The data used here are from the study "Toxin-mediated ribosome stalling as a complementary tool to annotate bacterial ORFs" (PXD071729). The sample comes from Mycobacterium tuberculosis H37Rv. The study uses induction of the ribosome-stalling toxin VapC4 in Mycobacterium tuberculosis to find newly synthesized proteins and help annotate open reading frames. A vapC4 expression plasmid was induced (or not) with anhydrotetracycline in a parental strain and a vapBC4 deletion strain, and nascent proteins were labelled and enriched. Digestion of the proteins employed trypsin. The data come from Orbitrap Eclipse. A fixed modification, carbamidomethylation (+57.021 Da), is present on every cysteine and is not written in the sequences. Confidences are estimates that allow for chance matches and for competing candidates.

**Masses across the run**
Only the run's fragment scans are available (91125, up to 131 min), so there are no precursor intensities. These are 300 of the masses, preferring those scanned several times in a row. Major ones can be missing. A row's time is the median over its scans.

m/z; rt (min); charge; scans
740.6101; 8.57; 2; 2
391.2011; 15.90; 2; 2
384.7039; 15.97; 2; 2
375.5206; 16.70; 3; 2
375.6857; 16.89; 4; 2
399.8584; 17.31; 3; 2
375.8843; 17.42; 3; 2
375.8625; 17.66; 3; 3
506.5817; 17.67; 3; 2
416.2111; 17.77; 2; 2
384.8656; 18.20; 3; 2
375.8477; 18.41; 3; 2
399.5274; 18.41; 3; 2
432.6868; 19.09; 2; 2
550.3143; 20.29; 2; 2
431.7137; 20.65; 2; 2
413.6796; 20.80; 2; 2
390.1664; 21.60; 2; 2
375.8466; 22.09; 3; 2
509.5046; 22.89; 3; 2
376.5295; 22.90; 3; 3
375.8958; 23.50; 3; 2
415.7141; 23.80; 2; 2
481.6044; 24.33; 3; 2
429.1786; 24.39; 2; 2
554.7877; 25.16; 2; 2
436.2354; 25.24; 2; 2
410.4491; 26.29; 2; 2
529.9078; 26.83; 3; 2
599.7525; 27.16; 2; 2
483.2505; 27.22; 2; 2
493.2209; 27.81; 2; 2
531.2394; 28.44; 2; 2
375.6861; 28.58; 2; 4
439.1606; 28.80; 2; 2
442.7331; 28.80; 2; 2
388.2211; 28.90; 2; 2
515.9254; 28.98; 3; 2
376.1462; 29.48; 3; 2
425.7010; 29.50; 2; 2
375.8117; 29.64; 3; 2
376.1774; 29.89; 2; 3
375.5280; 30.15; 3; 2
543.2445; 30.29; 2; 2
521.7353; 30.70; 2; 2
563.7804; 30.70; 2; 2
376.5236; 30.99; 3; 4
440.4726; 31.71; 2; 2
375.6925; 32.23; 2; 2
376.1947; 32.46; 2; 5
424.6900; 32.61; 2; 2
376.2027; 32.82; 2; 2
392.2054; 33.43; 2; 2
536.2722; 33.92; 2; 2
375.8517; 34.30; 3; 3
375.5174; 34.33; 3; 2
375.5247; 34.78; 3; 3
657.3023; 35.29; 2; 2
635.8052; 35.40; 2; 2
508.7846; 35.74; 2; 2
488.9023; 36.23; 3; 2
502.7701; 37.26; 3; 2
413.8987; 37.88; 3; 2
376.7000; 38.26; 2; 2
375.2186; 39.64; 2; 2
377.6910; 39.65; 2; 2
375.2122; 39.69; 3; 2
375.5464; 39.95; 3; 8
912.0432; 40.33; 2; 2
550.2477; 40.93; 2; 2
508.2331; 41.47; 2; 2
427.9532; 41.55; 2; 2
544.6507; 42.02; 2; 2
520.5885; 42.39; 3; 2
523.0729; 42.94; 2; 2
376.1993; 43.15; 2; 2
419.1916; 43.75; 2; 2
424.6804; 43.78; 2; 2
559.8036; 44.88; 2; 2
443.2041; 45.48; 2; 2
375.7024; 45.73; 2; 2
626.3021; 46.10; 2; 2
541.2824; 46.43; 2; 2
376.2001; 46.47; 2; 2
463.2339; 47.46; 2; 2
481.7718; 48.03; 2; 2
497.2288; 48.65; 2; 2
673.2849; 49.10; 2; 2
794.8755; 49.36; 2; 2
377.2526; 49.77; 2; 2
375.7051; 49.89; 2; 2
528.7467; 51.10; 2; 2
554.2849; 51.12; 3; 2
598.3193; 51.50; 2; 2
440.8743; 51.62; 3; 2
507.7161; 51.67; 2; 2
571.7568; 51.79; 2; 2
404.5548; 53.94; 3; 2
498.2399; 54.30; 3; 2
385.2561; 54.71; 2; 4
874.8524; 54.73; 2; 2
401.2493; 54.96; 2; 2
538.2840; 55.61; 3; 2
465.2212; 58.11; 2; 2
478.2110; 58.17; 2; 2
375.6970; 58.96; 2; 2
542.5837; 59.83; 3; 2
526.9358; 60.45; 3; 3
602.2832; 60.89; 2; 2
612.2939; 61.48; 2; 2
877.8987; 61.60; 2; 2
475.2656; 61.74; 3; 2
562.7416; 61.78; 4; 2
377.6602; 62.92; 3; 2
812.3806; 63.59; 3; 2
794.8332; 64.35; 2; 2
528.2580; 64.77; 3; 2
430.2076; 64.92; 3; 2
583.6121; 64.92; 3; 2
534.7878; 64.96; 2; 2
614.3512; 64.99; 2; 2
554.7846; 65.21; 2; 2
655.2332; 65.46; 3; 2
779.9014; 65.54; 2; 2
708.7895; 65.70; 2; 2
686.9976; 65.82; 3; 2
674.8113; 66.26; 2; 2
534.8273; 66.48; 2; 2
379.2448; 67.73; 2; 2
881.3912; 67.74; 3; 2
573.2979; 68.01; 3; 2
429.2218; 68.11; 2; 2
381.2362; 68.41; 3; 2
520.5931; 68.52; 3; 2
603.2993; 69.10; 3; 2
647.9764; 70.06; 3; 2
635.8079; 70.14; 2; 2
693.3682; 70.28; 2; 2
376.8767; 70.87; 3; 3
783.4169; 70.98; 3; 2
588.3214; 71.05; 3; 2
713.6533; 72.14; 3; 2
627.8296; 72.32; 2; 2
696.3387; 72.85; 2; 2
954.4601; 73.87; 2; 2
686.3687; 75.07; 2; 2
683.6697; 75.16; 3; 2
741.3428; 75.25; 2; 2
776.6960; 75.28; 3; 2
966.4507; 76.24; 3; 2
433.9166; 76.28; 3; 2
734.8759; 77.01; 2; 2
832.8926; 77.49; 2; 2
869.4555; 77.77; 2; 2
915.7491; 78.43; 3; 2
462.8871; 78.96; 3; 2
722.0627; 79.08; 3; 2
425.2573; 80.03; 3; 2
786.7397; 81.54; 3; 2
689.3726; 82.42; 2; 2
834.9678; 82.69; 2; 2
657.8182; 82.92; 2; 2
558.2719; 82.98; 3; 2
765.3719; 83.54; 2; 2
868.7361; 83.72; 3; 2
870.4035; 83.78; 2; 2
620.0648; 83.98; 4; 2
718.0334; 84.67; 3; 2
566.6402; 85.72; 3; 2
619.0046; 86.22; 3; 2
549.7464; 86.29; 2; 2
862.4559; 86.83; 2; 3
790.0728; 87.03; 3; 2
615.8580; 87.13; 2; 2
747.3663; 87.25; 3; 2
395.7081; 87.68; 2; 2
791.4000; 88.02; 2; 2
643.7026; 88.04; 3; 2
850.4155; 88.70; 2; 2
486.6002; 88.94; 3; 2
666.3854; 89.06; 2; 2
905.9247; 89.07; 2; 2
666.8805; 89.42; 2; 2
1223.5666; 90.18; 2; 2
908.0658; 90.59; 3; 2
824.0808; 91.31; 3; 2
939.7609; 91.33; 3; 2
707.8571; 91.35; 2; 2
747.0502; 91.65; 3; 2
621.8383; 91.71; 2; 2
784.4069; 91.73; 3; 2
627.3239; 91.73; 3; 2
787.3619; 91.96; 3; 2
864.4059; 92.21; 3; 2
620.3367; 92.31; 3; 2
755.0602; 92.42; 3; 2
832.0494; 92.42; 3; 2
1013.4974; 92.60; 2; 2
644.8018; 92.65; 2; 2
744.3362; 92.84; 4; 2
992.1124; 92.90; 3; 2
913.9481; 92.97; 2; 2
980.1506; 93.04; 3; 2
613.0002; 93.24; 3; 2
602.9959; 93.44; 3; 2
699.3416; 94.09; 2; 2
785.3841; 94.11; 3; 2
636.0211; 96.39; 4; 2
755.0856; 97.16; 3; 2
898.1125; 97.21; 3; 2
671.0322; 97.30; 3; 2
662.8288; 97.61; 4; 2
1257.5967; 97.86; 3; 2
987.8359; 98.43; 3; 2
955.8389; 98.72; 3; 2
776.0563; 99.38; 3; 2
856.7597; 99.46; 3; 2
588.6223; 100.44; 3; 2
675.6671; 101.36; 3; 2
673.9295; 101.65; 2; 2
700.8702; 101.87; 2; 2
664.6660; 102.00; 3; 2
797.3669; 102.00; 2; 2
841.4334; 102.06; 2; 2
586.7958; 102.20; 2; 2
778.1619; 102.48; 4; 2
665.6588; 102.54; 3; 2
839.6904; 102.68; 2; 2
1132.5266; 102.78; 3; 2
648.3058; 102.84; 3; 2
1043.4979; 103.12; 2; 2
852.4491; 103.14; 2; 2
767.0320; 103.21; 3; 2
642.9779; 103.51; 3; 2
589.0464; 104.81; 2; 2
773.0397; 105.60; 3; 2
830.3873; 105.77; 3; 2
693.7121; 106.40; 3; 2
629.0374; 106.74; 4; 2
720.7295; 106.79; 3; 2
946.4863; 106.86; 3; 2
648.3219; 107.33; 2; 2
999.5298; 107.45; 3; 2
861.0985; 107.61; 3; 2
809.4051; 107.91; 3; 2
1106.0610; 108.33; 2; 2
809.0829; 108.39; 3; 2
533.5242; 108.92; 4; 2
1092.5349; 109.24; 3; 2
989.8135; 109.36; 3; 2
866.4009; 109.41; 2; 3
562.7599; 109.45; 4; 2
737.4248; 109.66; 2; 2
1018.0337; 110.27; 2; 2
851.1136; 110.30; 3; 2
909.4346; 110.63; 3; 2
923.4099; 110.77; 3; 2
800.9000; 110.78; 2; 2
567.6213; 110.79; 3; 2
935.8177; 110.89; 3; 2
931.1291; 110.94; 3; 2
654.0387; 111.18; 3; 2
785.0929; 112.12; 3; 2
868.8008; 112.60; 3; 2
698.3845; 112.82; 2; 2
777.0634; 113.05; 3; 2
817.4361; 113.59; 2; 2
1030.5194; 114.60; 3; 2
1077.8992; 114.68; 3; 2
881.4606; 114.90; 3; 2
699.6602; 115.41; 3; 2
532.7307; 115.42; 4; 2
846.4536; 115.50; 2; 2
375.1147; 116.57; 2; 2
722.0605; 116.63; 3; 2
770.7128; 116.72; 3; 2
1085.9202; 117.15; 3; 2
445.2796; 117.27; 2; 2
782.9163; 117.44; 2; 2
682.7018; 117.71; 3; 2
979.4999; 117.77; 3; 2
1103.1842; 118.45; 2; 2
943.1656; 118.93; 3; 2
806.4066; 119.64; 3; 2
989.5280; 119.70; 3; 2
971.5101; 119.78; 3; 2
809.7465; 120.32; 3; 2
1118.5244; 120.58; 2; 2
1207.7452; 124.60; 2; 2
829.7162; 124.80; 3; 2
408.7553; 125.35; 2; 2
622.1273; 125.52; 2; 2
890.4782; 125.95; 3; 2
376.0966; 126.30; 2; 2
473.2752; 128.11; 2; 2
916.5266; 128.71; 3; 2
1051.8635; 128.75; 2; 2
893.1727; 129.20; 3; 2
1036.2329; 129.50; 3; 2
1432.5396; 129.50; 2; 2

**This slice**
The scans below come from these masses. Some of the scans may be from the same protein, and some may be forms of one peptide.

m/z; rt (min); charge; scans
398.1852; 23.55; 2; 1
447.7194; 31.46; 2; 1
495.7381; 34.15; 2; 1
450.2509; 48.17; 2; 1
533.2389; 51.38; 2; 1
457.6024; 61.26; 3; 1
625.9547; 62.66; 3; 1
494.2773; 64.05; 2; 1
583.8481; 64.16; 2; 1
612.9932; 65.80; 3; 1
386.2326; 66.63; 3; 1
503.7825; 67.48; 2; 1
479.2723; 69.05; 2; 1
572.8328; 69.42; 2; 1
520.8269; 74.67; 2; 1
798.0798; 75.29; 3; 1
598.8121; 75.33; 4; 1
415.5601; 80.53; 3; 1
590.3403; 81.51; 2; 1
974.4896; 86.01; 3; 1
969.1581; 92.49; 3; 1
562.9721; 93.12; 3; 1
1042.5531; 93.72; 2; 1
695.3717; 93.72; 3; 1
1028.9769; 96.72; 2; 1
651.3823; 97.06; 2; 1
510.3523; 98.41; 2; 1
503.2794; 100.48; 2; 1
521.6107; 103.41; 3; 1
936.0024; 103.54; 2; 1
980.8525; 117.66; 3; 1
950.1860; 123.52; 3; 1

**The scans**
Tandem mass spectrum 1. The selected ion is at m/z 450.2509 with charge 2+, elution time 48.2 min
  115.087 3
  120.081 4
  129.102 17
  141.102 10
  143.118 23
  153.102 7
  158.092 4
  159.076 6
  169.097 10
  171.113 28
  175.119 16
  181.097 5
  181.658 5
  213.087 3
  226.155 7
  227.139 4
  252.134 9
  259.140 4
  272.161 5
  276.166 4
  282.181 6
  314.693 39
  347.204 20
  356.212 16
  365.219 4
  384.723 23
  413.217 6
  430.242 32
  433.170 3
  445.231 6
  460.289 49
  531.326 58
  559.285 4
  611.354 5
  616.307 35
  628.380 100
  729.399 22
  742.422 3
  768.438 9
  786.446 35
Peaks accounted for: a2 at 143.118 | b2-18 at 153.102 | y1-17 at 158.092 | b2 at 171.113 | y1 at 175.119 | y4-17 at 413.217 | y4 at 430.242 | y5 at 559.285 | y6 at 616.307 | y7 at 729.399
Interpretation: GLLGEPASR 99%
Protein: Probable acyl-CoA dehydrogenase FadE21 (fadE21, I6XFA9)
Likely interfering peptide: IGTPALATR, charge 2, m/z 450.27; its peaks: b3 at 272.161 | y2 at 276.166 | y3 at 347.204 | y4 at 460.289 | y5 at 531.326 | y6 at 628.380 | y8 at 786.446

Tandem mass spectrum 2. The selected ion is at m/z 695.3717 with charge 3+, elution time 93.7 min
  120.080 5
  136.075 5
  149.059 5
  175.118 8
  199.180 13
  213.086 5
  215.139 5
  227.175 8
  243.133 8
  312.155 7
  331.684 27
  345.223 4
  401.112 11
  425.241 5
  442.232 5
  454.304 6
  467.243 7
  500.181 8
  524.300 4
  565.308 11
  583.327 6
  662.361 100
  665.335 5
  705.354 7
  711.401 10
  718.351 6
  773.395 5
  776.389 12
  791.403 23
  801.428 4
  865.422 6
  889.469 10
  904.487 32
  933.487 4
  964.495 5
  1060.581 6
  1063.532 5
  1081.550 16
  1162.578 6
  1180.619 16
Peaks accounted for: imm. Y at 136.075 | y1 at 175.118 | a2 at 199.180 | int PD at 213.086 | int LE-28 at 215.139 | b2 at 227.175 | int LE at 243.133 | y6^2 at 331.684 | y3 at 345.223 | b5 at 454.304 | y5 at 565.308 | y6 at 662.361 | b7 at 711.401 | y7-18 at 773.395 | y7 at 791.403 | y8 at 904.487 | y10 at 1060.581 | b11-18 at 1063.532 | b11 at 1081.550 | b12 at 1180.619
Interpretation: LLAGVEQPDTGVLEPGYGLR 99%
Protein: Probable macrolide-transport ATP-binding protein ABC transporter (Rv1473, O53164)

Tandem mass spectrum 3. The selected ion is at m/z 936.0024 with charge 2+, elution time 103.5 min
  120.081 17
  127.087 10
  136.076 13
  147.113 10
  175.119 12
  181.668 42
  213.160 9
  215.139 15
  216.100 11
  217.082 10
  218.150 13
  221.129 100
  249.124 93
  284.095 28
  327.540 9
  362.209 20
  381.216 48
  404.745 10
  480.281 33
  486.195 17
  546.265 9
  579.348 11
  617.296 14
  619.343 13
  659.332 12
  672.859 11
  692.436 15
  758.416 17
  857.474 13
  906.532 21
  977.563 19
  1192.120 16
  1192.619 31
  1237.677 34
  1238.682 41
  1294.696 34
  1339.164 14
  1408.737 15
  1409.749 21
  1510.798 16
Peaks accounted for: imm. F at 120.081 | imm. Y at 136.076 | y1 at 147.113 | int VL at 213.160 | int IT at 215.139 | int TN at 216.100 | y2 at 218.150 | a2 at 221.129 | b2 at 249.124 | b3 at 362.209 | y3 at 381.216 | y4 at 480.281 | y5 at 579.348 | b6-17 at 617.296 | y11^2 at 619.343 | y6 at 692.436 | y8 at 906.532 | y9 at 977.563 | y11 at 1237.677 | y11 M+1 at 1238.682 | y12 at 1294.696 | y13 at 1408.737 | y13 M+1 at 1409.749
Interpretation: TFITNGPYADVLVVYAK 99%
Protein: Probable acyl-CoA dehydrogenase FadE21 (fadE21, I6XFA9)

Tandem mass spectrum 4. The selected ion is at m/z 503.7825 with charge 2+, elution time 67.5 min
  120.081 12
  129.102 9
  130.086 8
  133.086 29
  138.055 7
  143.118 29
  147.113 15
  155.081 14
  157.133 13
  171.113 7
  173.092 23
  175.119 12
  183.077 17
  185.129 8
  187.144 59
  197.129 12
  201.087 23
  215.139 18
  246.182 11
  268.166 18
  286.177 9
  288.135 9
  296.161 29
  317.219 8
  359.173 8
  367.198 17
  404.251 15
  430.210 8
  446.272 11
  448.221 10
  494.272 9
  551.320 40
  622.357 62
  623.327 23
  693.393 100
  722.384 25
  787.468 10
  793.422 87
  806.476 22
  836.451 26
Peaks accounted for: imm. F at 120.081 | y1-18 at 129.102 | y1-17 at 130.086 | int AV-28 at 143.118 | y1 at 147.113 | int AI-28 at 157.133 | int AV at 171.113 | a2 at 173.092 | b2-18 at 183.077 | int AI at 185.129 | b2 at 201.087 | y2 at 246.182 | a3 at 286.177 | b3-18 at 296.161 | y3 at 317.219 | b4-18 at 367.198 | y4 at 404.251 | y5 at 551.320 | y6 at 622.357 | y7 at 693.393 | y8 at 806.476
Interpretation: EAIAAFSAVK 90%

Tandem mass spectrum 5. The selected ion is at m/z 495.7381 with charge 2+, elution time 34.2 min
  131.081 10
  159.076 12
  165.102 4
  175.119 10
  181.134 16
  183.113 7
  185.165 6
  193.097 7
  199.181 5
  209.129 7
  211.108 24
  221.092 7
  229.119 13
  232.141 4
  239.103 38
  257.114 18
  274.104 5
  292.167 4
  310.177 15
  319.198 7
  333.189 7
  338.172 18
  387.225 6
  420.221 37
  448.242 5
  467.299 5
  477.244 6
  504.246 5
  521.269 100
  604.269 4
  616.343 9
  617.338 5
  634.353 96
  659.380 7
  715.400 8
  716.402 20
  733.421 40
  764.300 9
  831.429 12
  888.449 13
Peaks accounted for: y1 at 175.119 | a2 at 199.181 | y2 at 232.141 | y6 at 604.269 | y7 at 764.300
Interpretation: LLCAEGDGR 90%
Protein: Probable acyl-CoA dehydrogenase FadE21 (fadE21, I6XFA9)

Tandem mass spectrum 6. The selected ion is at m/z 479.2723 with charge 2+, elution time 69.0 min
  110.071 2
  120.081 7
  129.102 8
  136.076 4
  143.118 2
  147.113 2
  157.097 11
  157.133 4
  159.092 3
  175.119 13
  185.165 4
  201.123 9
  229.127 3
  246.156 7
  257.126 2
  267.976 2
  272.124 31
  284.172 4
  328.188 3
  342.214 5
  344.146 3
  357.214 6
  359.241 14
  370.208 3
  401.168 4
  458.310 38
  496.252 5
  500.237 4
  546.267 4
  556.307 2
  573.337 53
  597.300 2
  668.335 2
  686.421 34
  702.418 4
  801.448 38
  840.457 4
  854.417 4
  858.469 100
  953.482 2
Peaks accounted for: a2 at 129.102 | b2 at 157.097 | y1 at 175.119 | y2-17 at 229.127 | y2 at 246.156 | b3 at 272.124 | int LDV at 328.188 | y3-17 at 342.214 | int DLD at 344.146 | y3 at 359.241 | int GDLD at 401.168 | y4 at 458.310 | b5 at 500.237 | y5-17 at 556.307 | y5 at 573.337 | y6 at 686.421 | y7 at 801.448 | y8-18 at 840.457 | y8 at 858.469
Interpretation: VGDLDVLAR 99%
Protein: Probable macrolide-transport ATP-binding protein ABC transporter (Rv1473, O53164)
Likely interfering peptide: IAGGAIVWATPDHK, charge 3, m/z 479.26; its peaks: y1 at 147.113 | y2 at 284.172 | b5 at 370.208 | y4 at 496.252 | y5 at 597.300 | y6 at 668.335 | y7 at 854.417 | y8 at 953.482

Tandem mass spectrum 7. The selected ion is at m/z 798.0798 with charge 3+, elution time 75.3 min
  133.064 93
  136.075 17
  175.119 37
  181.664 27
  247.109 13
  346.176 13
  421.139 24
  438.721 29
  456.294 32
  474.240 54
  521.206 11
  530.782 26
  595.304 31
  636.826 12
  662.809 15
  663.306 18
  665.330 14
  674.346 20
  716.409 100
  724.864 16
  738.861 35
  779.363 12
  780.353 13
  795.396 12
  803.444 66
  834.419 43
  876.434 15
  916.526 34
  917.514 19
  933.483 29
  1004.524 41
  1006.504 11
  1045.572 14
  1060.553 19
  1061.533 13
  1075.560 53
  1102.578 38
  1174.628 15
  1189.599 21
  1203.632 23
Peaks accounted for: imm. Y at 136.075 | y1 at 175.119 | b7^2 at 438.721 | y4 at 456.294 | b8^2 at 474.240 | b9^2 at 530.782 | b10^2 at 595.304 | b11-18^2 at 636.826 | b12-18^2 at 665.330 | b12^2 at 674.346 | y6 at 716.409 | b13^2 at 738.861 | b14^2 at 795.396 | y7 at 803.444 | b7 at 876.434 | y8 at 916.526 | y9 at 1045.572 | b9 at 1060.553 | y19^2 at 1075.560 | y10 at 1102.578 | b10 at 1189.599 | y11 at 1203.632
Interpretation: EIRPHQDALETGELSPYPIAR 99%
Protein: Probable acyl-CoA dehydrogenase FadE21 (fadE21, I6XFA9)
Likely interfering peptide: SGEM(+15.99)VAAVMQEGLTR, charge 2, m/z 797.88; its peaks: b4 at 421.139 | y7 at 834.419 | y8 at 933.483 | y9 at 1004.524 | y11 at 1174.628

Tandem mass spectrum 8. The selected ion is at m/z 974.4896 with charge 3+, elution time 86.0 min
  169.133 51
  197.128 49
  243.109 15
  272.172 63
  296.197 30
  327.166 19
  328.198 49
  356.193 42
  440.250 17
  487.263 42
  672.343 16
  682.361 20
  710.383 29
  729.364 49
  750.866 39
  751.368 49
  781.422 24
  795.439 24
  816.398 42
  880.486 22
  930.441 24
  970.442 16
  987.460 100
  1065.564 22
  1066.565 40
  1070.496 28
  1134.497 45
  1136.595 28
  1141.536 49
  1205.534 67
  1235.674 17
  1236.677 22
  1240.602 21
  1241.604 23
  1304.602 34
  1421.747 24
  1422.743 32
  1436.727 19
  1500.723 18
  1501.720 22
Peaks accounted for: int PV-28 at 169.133 | int PV at 197.128 | b4 at 243.109 | y2 at 272.172 | int PVV at 296.197 | int PSAA at 327.166 | a5 at 328.198 | b5 at 356.193 | int PSAAI at 440.250 | y5 at 487.263 | y7 at 672.343 | y8 at 729.364 | y16^2 at 750.866 | y16^2 M+1 at 751.368 | b10 at 795.439 | y9 at 816.398 | y10 at 930.441 | y11-17 at 970.442 | y11 at 987.460 | b14 at 1065.564 | y12-64 at 1070.496 | y12 at 1134.497 | y13-64 at 1141.536 | y13 at 1205.534 | b16 at 1235.674 | b16 M+1 at 1236.677 | y14-64 at 1240.602 | y14-64 M+1 at 1241.604 | y14 at 1304.602 | b18 at 1421.747 | b18 M+1 at 1422.743 | y16-64 at 1436.727 | y16 at 1500.723 | y16 M+1 at 1501.720
Interpretation: GAGGLPSAAIGGGVAVGEPVVAM(+15.99)GNSGGQGGTPR 99%
Protein: Serine protease, putative (MT0133, L7N4F0)

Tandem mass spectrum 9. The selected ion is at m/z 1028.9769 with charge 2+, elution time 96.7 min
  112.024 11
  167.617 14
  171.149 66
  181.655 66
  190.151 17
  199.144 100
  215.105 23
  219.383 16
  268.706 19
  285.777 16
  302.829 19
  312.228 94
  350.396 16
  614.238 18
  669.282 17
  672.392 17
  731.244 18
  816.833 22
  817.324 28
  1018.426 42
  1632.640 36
Peaks accounted for: a2 at 171.149 | b2 at 199.144 | b3 at 312.228 | y5 at 669.282 | y13^2 at 816.833 | y7 at 1018.426 | y13 at 1632.640
Interpretation: VVLLPDGTEDYWSDEYR 90%
Protein: Probable macrolide-transport ATP-binding protein ABC transporter (Rv1473, O53164)

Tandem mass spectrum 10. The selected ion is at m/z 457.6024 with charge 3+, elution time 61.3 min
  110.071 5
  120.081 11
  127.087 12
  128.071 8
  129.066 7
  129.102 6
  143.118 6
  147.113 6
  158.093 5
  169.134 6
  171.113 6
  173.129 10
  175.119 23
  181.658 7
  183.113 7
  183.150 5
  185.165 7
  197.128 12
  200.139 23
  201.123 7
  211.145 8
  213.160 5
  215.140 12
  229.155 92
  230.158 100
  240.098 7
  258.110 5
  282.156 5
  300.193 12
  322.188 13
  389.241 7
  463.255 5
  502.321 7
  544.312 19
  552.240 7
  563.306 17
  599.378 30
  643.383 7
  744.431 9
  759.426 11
Peaks accounted for: imm. H at 110.071 | b2 at 129.066 | y1-17 at 158.093 | y1 at 175.119 | y5^2 at 282.156 | y5 at 563.306 | y7 at 759.426
Interpretation: AGAVLVTPVPHPGR 90%
Protein: Conserved hypothetical alanine rich protein (Rv2695, I6Y1I1)

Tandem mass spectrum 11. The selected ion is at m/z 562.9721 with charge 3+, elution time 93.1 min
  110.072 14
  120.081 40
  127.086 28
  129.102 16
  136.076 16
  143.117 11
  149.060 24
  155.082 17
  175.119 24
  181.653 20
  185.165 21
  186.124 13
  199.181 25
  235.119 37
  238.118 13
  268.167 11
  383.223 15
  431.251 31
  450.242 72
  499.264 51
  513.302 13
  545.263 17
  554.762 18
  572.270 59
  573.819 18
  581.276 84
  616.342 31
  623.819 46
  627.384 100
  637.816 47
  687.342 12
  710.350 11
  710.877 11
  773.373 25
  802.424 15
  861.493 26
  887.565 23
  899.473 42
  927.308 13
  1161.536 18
Peaks accounted for: imm. H at 110.072 | a2 at 127.086 | b2 at 155.082 | y1 at 175.119 | b3 at 268.167 | y7^2 at 431.251 | y4-17 at 513.302 | y10^2 at 573.819 | y5 at 627.384 | y7 at 861.493
Interpretation: GPLCLGIDPHPELLR 90%
Protein: Orotidine 5'-phosphate decarboxylase (pyrF, P9WIU3)

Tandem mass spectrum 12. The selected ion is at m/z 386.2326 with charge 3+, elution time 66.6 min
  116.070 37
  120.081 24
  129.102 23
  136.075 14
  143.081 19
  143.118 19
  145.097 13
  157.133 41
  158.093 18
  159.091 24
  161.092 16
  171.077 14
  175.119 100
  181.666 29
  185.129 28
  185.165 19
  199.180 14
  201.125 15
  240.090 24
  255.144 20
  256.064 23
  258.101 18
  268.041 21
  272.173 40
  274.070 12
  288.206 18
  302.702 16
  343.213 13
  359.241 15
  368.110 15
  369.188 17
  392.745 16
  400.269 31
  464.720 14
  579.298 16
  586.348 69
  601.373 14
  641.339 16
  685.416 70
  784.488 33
Peaks accounted for: int AL-28 at 157.133 | y1-17 at 158.093 | imm. W at 159.091 | a2 at 161.092 | b2-18 at 171.077 | y1 at 175.119 | int AL at 185.129 | y2-17 at 255.144 | y2 at 272.173 | y5^2 at 343.213 | y6^2 at 392.745 | y3 at 400.269 | y4 at 586.348 | y5 at 685.416 | y6 at 784.488
Interpretation: STALVVWKPR 99%
Protein: Probable heat shock protein transcriptional repressor HspR (MerR family) (hspR, O06302)

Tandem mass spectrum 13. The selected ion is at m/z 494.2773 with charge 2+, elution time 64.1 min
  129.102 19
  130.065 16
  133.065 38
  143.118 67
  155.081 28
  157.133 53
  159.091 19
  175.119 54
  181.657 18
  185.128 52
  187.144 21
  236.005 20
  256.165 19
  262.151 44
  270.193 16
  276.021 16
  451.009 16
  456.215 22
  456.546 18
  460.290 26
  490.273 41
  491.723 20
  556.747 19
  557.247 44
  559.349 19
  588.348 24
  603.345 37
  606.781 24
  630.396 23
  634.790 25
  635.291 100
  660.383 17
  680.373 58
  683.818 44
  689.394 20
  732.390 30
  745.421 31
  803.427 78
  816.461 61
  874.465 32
Peaks accounted for: a2 at 157.133 | y1 at 175.119 | b2 at 185.128 | b3 at 256.165 | y2 at 262.151 | y5 at 603.345 | y6 at 732.390 | y7 at 803.427 | y8 at 874.465
Interpretation: LAAELLDSR 99%
Protein: Menaquinone reductase (menJ, P9WNY9)
Likely interfering peptide: GIADAVTIAR, charge 2, m/z 493.79; its peaks: y4 at 460.290 | y6 at 630.396 | y7 at 745.421 | y8 at 816.461

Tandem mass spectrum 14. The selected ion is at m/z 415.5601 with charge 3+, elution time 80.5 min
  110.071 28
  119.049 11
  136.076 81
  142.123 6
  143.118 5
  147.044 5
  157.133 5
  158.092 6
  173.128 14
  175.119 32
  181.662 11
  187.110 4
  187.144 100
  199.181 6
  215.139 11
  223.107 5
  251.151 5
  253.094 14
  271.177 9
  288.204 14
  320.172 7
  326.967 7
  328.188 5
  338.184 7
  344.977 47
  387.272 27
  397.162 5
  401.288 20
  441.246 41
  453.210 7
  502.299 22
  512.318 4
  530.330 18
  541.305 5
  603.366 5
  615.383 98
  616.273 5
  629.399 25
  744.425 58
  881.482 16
Peaks accounted for: imm. H at 110.071 | imm. Y at 136.076 | y1-17 at 158.092 | y1 at 175.119 | a2 at 223.107 | int LH at 251.151 | int HD at 253.094 | y2-17 at 271.177 | y2 at 288.204 | int SLH-18 at 320.172 | int SLH at 338.184 | y3 at 401.288 | y7^2 at 441.246 | int SLHD at 453.210 | y4-18 at 512.318 | y4 at 530.330 | y9^2 at 541.305 | b5 at 616.273 | y5 at 629.399 | y6 at 744.425 | y7 at 881.482
Interpretation: YSLHDVELLR 99%
Protein: Probable heat shock protein transcriptional repressor HspR (MerR family) (hspR, O06302)

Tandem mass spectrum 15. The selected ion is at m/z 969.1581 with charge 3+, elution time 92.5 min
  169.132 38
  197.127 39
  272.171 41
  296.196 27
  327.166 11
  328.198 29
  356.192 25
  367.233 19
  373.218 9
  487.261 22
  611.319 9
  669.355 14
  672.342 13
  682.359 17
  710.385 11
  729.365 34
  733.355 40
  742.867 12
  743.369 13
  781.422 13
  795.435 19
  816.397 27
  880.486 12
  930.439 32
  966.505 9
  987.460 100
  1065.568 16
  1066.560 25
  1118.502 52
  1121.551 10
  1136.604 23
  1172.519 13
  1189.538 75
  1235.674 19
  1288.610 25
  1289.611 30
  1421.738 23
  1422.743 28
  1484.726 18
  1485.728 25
Compared with scan 8, this peptide measures about 15.99 Da lighter. Recurring here: scan 8's b18, y2, y5, y7, y8, y9, y10 and y11. Moved by the same mass, divided by the ion's charge: that scan's y12 to 1118.502, y13 to 1189.538, y14 to 1288.610, y16 to 1484.726, y16^2 to 742.867.
Peaks accounted for: int PV-28 at 169.132 | int PV at 197.127 | y2 at 272.171 | int PVV at 296.196 | int PSAA at 327.166 | a5 at 328.198 | b5 at 356.192 | int PVVA at 367.233 | y3 at 373.218 | y5 at 487.261 | b8 at 611.319 | y7 at 672.342 | y8 at 729.365 | y16^2 at 742.867 | y16^2 M+1 at 743.369 | b10 at 795.435 | y9 at 816.397 | y10 at 930.439 | b13 at 966.505 | y11 at 987.460 | b14 at 1065.568 | y12 at 1118.502 | b15 at 1136.604 | y13-17 at 1172.519 | y13 at 1189.538 | b16 at 1235.674 | y14 at 1288.610 | y14 M+1 at 1289.611 | b18 at 1421.738 | b18 M+1 at 1422.743 | y16 at 1484.726 | y16 M+1 at 1485.728
Interpretation: GAGGLPSAAIGGGVAVGEPVVAMGNSGGQGGTPR 99%
Protein: Serine protease, putative (MT0133, L7N4F0)

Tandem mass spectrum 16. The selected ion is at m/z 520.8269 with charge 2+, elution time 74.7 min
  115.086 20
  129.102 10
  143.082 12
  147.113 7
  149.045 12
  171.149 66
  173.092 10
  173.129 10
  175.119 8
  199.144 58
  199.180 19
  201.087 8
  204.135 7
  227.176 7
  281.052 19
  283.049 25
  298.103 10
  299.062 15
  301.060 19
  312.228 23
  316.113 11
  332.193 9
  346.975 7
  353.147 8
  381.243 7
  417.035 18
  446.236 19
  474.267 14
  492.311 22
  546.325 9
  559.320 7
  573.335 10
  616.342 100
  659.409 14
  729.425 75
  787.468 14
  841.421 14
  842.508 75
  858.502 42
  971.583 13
Peaks accounted for: y1-18 at 129.102 | y1 at 147.113 | a2 at 171.149 | b2 at 199.144 | int IL-28 at 199.180 | y2 at 204.135 | int IL at 227.176 | b3 at 312.228 | y4 at 332.193 | y5 at 446.236 | y6 at 559.320 | y7 at 616.342 | y8 at 729.425 | y9 at 842.508
Interpretation: VVILGLNGAGK 99%
Protein: Probable macrolide-transport ATP-binding protein ABC transporter (Rv1473, O53164)
Likely interfering peptide: AAEADMIAQIEAAKK, charge 3, m/z 520.61; its peaks: b2 at 143.082 | y5 at 546.325 | y6 at 659.409 | y7 at 787.468 | y8 at 858.502 | y9 at 971.583

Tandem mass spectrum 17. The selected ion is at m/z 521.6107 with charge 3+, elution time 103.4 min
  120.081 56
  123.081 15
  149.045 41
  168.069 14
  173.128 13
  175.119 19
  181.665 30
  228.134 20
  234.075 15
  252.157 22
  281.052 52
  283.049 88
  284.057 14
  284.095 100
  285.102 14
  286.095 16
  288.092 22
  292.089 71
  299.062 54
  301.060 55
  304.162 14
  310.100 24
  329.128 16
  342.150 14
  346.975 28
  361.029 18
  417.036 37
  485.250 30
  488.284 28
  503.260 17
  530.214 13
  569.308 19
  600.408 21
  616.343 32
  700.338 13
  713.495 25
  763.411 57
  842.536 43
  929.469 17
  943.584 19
Peaks accounted for: imm. F at 120.081 | y1 at 175.119 | b2 at 228.134 | y2 at 304.162 | y4 at 488.284 | b5 at 569.308 | y5 at 616.343 | b6 at 700.338 | y6 at 763.411
Interpretation: INVQNMVFQAIER selected as M+1 99%
Protein: Probable acyl-CoA dehydrogenase FadE21 (fadE21, I6XFA9)

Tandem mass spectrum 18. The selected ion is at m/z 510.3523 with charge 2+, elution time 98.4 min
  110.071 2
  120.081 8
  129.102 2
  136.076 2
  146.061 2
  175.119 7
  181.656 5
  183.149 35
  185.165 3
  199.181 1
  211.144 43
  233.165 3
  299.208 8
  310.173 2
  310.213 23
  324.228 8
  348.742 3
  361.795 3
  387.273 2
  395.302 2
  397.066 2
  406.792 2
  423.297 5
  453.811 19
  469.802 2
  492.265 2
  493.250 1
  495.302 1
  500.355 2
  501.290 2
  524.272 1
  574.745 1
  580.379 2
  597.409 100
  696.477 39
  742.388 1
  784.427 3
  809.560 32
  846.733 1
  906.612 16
Peaks accounted for: y1 at 175.119 | a2 at 183.149 | b2 at 211.144 | y5^2 at 299.208 | int PIV at 310.213 | b3 at 324.228 | y6^2 at 348.742 | y3 at 387.273 | a4 at 395.302 | b4 at 423.297 | y8^2 at 453.811 | y4 at 500.355 | y5-17 at 580.379 | y5 at 597.409 | y6 at 696.477 | y7 at 809.560 | y8 at 906.612
Interpretation: IPIVPIVIR 99%
Protein: Phospholipid/glycerol acyltransferase domain-containing protein (plsC, I6YDI9)

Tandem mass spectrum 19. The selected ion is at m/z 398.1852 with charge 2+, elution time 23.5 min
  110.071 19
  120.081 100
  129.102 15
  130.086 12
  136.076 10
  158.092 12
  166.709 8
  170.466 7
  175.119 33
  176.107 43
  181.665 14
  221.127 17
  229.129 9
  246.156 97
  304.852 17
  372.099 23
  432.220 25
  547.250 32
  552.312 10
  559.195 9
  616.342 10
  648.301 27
Peaks accounted for: imm. F at 120.081 | y1-17 at 158.092 | y1 at 175.119 | a2 at 221.127 | y2-17 at 229.129 | y2 at 246.156 | y4 at 432.220 | y5 at 547.250 | y6 at 648.301
Interpretation: FTDADAR 99%
Protein: Putative quercetin 2,3-dioxygenase Rv0181c (Rv0181c, P9WI85)

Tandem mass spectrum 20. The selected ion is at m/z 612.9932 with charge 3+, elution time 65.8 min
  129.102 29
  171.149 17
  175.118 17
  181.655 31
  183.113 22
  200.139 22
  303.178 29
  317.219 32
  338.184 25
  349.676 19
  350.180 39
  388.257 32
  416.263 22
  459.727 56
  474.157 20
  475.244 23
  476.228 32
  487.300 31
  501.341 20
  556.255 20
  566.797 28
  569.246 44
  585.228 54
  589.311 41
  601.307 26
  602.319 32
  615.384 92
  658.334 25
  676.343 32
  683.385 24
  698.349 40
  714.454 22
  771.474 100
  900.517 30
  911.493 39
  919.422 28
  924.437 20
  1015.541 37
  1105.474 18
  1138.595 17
Peaks accounted for: y1-18 at 129.102 | a2 at 200.139 | y3 at 317.219 | b3-18 at 338.184 | y4 at 388.257 | b8-18^2 at 459.727 | b4-18 at 475.244 | b4-17 at 476.228 | y5 at 501.341 | b5-17 at 589.311 | y6 at 615.384 | b6-17 at 676.343 | y7 at 714.454 | y8 at 771.474 | y9 at 900.517 | b8-17 at 919.422 | y10 at 1015.541
Interpretation: QVQHLSQDEGVNLAGIK selected as M+1 99%
Protein: Probable heat shock protein transcriptional repressor HspR (MerR family) (hspR, O06302)

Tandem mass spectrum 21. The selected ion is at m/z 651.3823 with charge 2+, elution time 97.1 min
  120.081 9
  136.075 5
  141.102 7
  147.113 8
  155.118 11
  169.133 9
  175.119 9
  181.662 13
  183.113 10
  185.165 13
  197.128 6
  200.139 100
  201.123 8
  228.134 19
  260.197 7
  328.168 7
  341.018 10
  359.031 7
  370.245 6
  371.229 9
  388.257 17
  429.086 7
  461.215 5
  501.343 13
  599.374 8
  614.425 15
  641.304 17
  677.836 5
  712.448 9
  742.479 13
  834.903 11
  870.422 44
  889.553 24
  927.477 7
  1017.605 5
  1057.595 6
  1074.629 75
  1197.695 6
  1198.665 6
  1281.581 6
Peaks accounted for: imm. F at 120.081 | y1 at 147.113 | a2 at 200.139 | b2 at 228.134 | y2 at 260.197 | y3-18 at 370.245 | y3-17 at 371.229 | y3 at 388.257 | int GQFQ at 461.215 | y4 at 501.343 | y5 at 614.425 | y6 at 742.479 | y7 at 889.553 | y8 at 1017.605 | y9-17 at 1057.595 | y9 at 1074.629
Interpretation: NIGQFQLIQLK 99%
Protein: Probable acyl-CoA dehydrogenase FadE21 (fadE21, I6XFA9)

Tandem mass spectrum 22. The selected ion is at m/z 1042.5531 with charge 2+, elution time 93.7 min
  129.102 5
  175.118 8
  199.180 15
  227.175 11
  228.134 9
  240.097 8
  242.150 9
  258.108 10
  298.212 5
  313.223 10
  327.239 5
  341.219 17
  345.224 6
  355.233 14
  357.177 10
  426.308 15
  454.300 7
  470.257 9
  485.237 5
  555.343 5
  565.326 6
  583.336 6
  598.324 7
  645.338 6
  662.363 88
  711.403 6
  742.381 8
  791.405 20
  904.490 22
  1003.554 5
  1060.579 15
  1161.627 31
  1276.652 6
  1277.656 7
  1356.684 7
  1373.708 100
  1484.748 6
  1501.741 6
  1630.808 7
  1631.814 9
The same neutral mass as scan 2, in a different charge state and at about the same time. Recurring here: scan 2's b5, b7, y1, y3, y6, y7, y8 and y10.
Peaks accounted for: y1 at 175.118 | a2 at 199.180 | b2 at 227.175 | int AGV at 228.134 | int EQ-18 at 240.097 | int LAG at 242.150 | int EQ at 258.108 | b3 at 298.212 | a4 at 327.239 | int LAGV at 341.219 | y3 at 345.224 | b4 at 355.233 | int VEQ at 357.177 | a5 at 426.308 | b5 at 454.300 | y6-17 at 645.338 | y6 at 662.363 | b7 at 711.403 | y14-18^2 at 742.381 | y7 at 791.405 | y8 at 904.490 | y9 at 1003.554 | y10 at 1060.579 | y11 at 1161.627 | y12 at 1276.652 | y12 M+1 at 1277.656 | y13-17 at 1356.684 | y13 at 1373.708 | y14-17 at 1484.748 | y15 at 1630.808 | y15 M+1 at 1631.814
Interpretation: LLAGVEQPDTGVLEPGYGLR 99%
Protein: Probable macrolide-transport ATP-binding protein ABC transporter (Rv1473, O53164)

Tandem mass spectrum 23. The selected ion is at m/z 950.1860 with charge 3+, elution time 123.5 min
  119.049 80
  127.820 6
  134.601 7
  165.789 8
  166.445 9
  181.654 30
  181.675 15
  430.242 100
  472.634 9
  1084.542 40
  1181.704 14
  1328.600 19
Peaks accounted for: y4 at 430.242 | y10 at 1084.542 | b13 at 1181.704 | y12 at 1328.600
Interpretation: LALAGLVASTANVLLLDEPTNNLDPASR 60%
Protein: Probable macrolide-transport ATP-binding protein ABC transporter (Rv1473, O53164), if the peptide is right

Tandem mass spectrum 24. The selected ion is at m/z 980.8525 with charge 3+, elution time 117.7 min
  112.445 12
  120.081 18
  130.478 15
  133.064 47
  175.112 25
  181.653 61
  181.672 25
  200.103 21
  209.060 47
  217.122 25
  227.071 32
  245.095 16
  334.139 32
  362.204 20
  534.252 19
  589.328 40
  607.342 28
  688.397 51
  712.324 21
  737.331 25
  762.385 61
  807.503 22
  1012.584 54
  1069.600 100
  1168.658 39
Peaks accounted for: imm. F at 120.081 | int AQ at 200.103 | b3 at 334.139 | y3 at 362.204 | y5 at 589.328 | int PALPLD at 607.342 | y6 at 688.397 | b7 at 762.385 | y9 at 1012.584 | y10 at 1069.600 | y11 at 1168.658
Interpretation: FADFPALPLDPSAMVAQVGPQVVNINTK selected as M+1 90%
Protein: Serine protease, putative (MT0133, L7N4F0)

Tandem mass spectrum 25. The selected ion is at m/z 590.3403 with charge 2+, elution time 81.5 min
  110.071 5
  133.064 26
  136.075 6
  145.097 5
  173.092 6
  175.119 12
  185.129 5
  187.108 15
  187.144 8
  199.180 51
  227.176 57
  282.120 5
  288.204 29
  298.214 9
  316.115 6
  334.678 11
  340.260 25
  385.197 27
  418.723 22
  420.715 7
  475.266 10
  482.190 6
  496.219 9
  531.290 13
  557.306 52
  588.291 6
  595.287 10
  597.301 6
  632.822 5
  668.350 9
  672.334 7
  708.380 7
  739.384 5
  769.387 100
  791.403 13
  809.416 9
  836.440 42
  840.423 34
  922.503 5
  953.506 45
Peaks accounted for: y1 at 175.119 | int LA at 185.129 | a2 at 199.180 | b2 at 227.176 | y2 at 288.204 | int LLA at 298.214 | b3 at 340.260 | y7^2 at 385.197 | y8^2 at 420.715 | int PDGPD at 482.190 | y5 at 557.306 | y6 at 672.334 | y7 at 769.387 | y8 at 840.423 | y9 at 953.506
Interpretation: ILLAPDGPDLR 99%
Protein: Probable macrolide-transport ATP-binding protein ABC transporter (Rv1473, O53164)
Likely interfering peptide: DVSGHVITLATAEDLPAHGEAVR, charge 4, m/z 590.31; its peaks: b5 at 496.219 | y5 at 531.290 | b6 at 595.287 | y6 at 668.350 | y7 at 739.384 | b8 at 809.416 | y8 at 836.440 | b9 at 922.503

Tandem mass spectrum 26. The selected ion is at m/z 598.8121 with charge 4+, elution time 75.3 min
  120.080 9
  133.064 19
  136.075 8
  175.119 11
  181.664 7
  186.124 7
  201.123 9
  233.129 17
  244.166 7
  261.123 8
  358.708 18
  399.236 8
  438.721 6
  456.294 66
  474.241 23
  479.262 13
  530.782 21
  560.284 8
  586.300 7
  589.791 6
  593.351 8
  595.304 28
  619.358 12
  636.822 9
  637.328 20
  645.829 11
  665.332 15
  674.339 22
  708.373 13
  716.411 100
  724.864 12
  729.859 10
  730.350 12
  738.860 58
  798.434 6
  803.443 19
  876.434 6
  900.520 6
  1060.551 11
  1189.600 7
The same neutral mass as scan 7, in a different charge state and at about the same time. Shared peaks include scan 7's b10, b10^2, b12^2, b13^2, y1, y4, y6 and y7.
Peaks accounted for: imm. Y at 136.075 | y1 at 175.119 | int LS at 201.123 | int PY-28 at 233.129 | int PY at 261.123 | y6^2 at 358.708 | b3 at 399.236 | b7^2 at 438.721 | y4 at 456.294 | b8^2 at 474.241 | b4-17 at 479.262 | b9^2 at 530.782 | b10-18^2 at 586.300 | b10^2 at 595.304 | y5 at 619.358 | b11-18^2 at 636.822 | b11^2 at 645.829 | b12^2 at 674.339 | y6 at 716.411 | b13-18^2 at 729.859 | b13-17^2 at 730.350 | b13^2 at 738.860 | y7 at 803.443 | b7 at 876.434 | b9 at 1060.551 | b10 at 1189.600
Interpretation: EIRPHQDALETGELSPYPIAR 99%
Protein: Probable acyl-CoA dehydrogenase FadE21 (fadE21, I6XFA9)

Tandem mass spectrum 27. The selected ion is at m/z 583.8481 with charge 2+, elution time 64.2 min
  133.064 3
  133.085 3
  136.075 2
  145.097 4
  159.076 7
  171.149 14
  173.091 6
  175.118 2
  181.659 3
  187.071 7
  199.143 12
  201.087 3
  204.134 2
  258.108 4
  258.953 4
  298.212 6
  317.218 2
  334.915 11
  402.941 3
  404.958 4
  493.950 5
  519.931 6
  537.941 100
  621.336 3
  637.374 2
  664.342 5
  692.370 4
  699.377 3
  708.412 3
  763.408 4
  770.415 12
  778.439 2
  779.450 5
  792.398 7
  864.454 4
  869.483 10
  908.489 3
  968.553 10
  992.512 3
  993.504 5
Peaks accounted for: a2 at 171.149 | y1 at 175.118 | b2 at 199.143 | b3 at 298.212 | y6 at 699.377 | y7 at 770.415 | y8 at 869.483 | y9 at 968.553
Interpretation: VVVVADPQLAR 99%
Protein: Putative cytochrome P450 138 (cyp138, P9WPM3)

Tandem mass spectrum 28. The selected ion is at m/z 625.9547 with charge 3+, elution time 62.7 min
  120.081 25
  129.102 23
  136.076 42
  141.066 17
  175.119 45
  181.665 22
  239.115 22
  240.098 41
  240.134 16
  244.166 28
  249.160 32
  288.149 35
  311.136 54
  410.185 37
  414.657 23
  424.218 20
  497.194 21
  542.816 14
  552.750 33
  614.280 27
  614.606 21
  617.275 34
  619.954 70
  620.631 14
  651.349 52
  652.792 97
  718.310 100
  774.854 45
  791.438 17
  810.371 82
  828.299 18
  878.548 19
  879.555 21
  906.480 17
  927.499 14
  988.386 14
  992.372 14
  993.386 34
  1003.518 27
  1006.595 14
Peaks accounted for: y1 at 175.119 | b2-18 at 239.115 | b2-17 at 240.098 | y4^2 at 288.149 | b3-17 at 311.136 | y6^2 at 410.185 | b4-17 at 424.218 | y9^2 at 552.750 | y10^2 at 617.275 | precursor-18^3 at 619.954 | y11^2 at 652.792 | y12^2 at 718.310 | y13^2 at 774.854 | y14^2 at 810.371
Interpretation: QQALMAEVADEDERDR 99%
Protein: Probable macrolide-transport ATP-binding protein ABC transporter (Rv1473, O53164)

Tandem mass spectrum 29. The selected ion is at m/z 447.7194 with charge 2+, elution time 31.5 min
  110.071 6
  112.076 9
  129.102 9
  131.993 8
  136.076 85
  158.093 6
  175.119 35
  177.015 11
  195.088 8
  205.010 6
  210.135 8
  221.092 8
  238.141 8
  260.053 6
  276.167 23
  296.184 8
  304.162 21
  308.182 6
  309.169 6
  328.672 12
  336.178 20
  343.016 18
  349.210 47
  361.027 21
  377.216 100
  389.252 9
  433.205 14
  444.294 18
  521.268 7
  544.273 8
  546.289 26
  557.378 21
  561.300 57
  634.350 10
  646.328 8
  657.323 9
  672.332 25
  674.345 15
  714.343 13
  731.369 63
Peaks accounted for: imm. Y at 136.076 | y1-17 at 158.093 | y1 at 175.119 | b2 at 221.092 | y2 at 304.162 | y5-18^2 at 328.672 | y3 at 433.205 | y4 at 546.289 | y5-17 at 657.323 | y5 at 674.345 | y6-17 at 714.343 | y6 at 731.369
Interpretation: YGQLEER 99%
Protein: Probable macrolide-transport ATP-binding protein ABC transporter (Rv1473, O53164)

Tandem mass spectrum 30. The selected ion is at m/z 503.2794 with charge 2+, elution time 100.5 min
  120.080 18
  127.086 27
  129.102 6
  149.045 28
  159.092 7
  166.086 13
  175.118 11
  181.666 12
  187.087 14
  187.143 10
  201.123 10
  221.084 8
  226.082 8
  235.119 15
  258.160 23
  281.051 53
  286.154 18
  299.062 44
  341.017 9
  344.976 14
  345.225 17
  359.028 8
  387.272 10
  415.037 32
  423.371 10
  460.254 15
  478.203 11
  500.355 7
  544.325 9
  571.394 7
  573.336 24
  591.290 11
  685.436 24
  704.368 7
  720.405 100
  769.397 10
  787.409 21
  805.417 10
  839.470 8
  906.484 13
Peaks accounted for: imm. F at 120.080 | imm. W at 159.092 | y1 at 175.118 | a2 at 258.160 | b2 at 286.154 | y3 at 345.225 | y4 at 460.254 | y5 at 573.336 | y6 at 720.405 | y7 at 906.484
Interpretation: VWFLDAVR 99%
Protein: Probable macrolide-transport ATP-binding protein ABC transporter (Rv1473, O53164)

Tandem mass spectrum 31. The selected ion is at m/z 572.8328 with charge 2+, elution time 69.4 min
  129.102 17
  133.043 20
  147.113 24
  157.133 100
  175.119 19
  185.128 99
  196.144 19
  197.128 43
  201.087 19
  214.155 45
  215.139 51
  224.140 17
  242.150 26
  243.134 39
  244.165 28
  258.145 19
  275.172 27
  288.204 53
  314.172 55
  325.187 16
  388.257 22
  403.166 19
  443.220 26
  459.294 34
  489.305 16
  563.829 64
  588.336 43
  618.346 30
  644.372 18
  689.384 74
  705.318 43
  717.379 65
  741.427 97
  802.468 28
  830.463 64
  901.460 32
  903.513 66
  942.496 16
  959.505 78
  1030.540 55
Peaks accounted for: y1-18 at 129.102 | y1 at 147.113 | a2 at 214.155 | b2-18 at 224.140 | b2 at 242.150 | b3-18 at 325.187 | y5 at 489.305 | precursor-18^2 at 563.829 | y6 at 618.346 | y7 at 689.384 | y8 at 802.468 | y9 at 903.513
Interpretation: QLTLAEASAIK 99%
Protein: Probable acyl-CoA dehydrogenase FadE21 (fadE21, I6XFA9)
Likely interfering peptide: LAELEEALQK, charge 2, m/z 572.32; its peaks: b2 at 185.128 | y2 at 275.172 | b3 at 314.172 | y3 at 388.257 | y4 at 459.294 | y5 at 588.336 | y6 at 717.379 | y7 at 830.463 | y8 at 959.505 | y9 at 1030.540

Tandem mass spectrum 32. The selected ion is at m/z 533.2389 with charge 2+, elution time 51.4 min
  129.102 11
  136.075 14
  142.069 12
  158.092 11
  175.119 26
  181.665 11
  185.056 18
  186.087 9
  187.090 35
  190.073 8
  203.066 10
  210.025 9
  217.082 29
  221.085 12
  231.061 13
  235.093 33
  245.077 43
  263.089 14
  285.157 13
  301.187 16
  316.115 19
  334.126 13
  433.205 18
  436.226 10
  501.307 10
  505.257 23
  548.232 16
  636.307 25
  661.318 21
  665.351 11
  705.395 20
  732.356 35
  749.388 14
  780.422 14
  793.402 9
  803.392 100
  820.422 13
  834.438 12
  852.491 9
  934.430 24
Peaks accounted for: y1-17 at 158.092 | y1 at 175.119 | a2 at 235.093 | b2-18 at 245.077 | b2 at 263.089 | b3-18 at 316.115 | b3 at 334.126 | y3 at 433.205 | y4 at 548.232 | y5 at 661.318 | y6 at 732.356 | y7 at 803.392 | y8 at 934.430
Interpretation: MMAALDEER 99%
Protein: Probable macrolide-transport ATP-binding protein ABC transporter (Rv1473, O53164)
Likely interfering peptide: DDEGFTVGPK, charge 2, m/z 532.75; its peaks: b2 at 231.061 | y3 at 301.187 | y5 at 501.307 | y7 at 705.395 | y8 at 834.438

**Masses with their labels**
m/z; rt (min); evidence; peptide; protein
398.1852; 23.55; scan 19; FTDADAR; Rv0181c
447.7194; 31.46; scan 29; YGQLEER; Probable macrolide-transport ATP-binding protein ABC transporter (O53164)
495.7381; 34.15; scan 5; LLCAEGDGR; fadE21
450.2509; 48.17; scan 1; GLLGEPASR; fadE21
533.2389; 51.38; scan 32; MMAALDEER; Probable macrolide-transport ATP-binding protein ABC transporter (O53164)
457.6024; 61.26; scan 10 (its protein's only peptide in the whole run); AGAVLVTPVPHPGR; Conserved hypothetical alanine rich protein (I6Y1I1) (rests on one peptide)
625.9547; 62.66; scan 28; QQALMAEVADEDERDR; Probable macrolide-transport ATP-binding protein ABC transporter (O53164)
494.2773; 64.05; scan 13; LAAELLDSR; menJ
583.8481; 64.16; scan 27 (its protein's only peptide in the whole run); VVVVADPQLAR; cyp138 (rests on one peptide)
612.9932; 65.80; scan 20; QVQHLSQDEGVNLAGIK selected as M+1; hspR
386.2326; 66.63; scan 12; STALVVWKPR; hspR
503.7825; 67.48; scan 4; EAIAAFSAVK; -
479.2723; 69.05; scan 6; VGDLDVLAR; Probable macrolide-transport ATP-binding protein ABC transporter (O53164)
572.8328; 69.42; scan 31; QLTLAEASAIK; fadE21
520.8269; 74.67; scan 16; VVILGLNGAGK; Probable macrolide-transport ATP-binding protein ABC transporter (O53164)
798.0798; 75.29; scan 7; EIRPHQDALETGELSPYPIAR; fadE21
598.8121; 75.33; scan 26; EIRPHQDALETGELSPYPIAR; fadE21
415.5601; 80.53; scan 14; YSLHDVELLR; hspR
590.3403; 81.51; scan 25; ILLAPDGPDLR; Probable macrolide-transport ATP-binding protein ABC transporter (O53164)
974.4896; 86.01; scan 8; GAGGLPSAAIGGGVAVGEPVVAM(+15.99)GNSGGQGGTPR; Serine protease, putative (L7N4F0)
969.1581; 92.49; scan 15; GAGGLPSAAIGGGVAVGEPVVAMGNSGGQGGTPR; Serine protease, putative (L7N4F0)
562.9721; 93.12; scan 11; GPLCLGIDPHPELLR; pyrF
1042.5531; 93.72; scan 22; LLAGVEQPDTGVLEPGYGLR; Probable macrolide-transport ATP-binding protein ABC transporter (O53164)
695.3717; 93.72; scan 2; LLAGVEQPDTGVLEPGYGLR; Probable macrolide-transport ATP-binding protein ABC transporter (O53164)
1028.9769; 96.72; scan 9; VVLLPDGTEDYWSDEYR; Probable macrolide-transport ATP-binding protein ABC transporter (O53164)
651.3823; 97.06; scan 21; NIGQFQLIQLK; fadE21
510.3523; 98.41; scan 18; IPIVPIVIR; plsC
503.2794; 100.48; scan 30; VWFLDAVR; Probable macrolide-transport ATP-binding protein ABC transporter (O53164)
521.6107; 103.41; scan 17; INVQNMVFQAIER selected as M+1; fadE21
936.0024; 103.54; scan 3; TFITNGPYADVLVVYAK; fadE21
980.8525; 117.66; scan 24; FADFPALPLDPSAMVAQVGPQVVNINTK selected as M+1; Serine protease, putative (L7N4F0)
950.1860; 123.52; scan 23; LALAGLVASTANVLLLDEPTNNLDPASR (uncertain); Probable macrolide-transport ATP-binding protein ABC transporter (O53164), if the peptide is right

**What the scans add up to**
- Scans 1, 3, 5, 7, 17, 21, 26 and 31: 7 peptides of Probable acyl-CoA dehydrogenase FadE21 (fadE21, I6XFA9). These scans cover residues 22-42, 174-190, 248-256, 298-308, 317-329, 335-345 and 401-409 of its 410 residues.
- Scans 2, 6, 9, 16, 22, 25, 28, 29, 30 and 32: 9 peptides of Probable macrolide-transport ATP-binding protein ABC transporter (Rv1473, O53164). These scans cover residues 15-25, 75-83, 102-117, 122-128, 235-242, 307-315, 364-374, 380-399 and 520-536 of its 542 residues. Scan 23 may belong here too.
- Scans 8, 15 and 24: 2 peptides of Serine protease, putative (MT0133, L7N4F0). These scans cover residues 42-69 and 134-167 of its 355 residues.
- Scans 12, 14 and 20: 3 peptides of Probable heat shock protein transcriptional repressor HspR (MerR family) (hspR, O06302). These scans cover residues 50-76 and 116-125 of its 126 residues.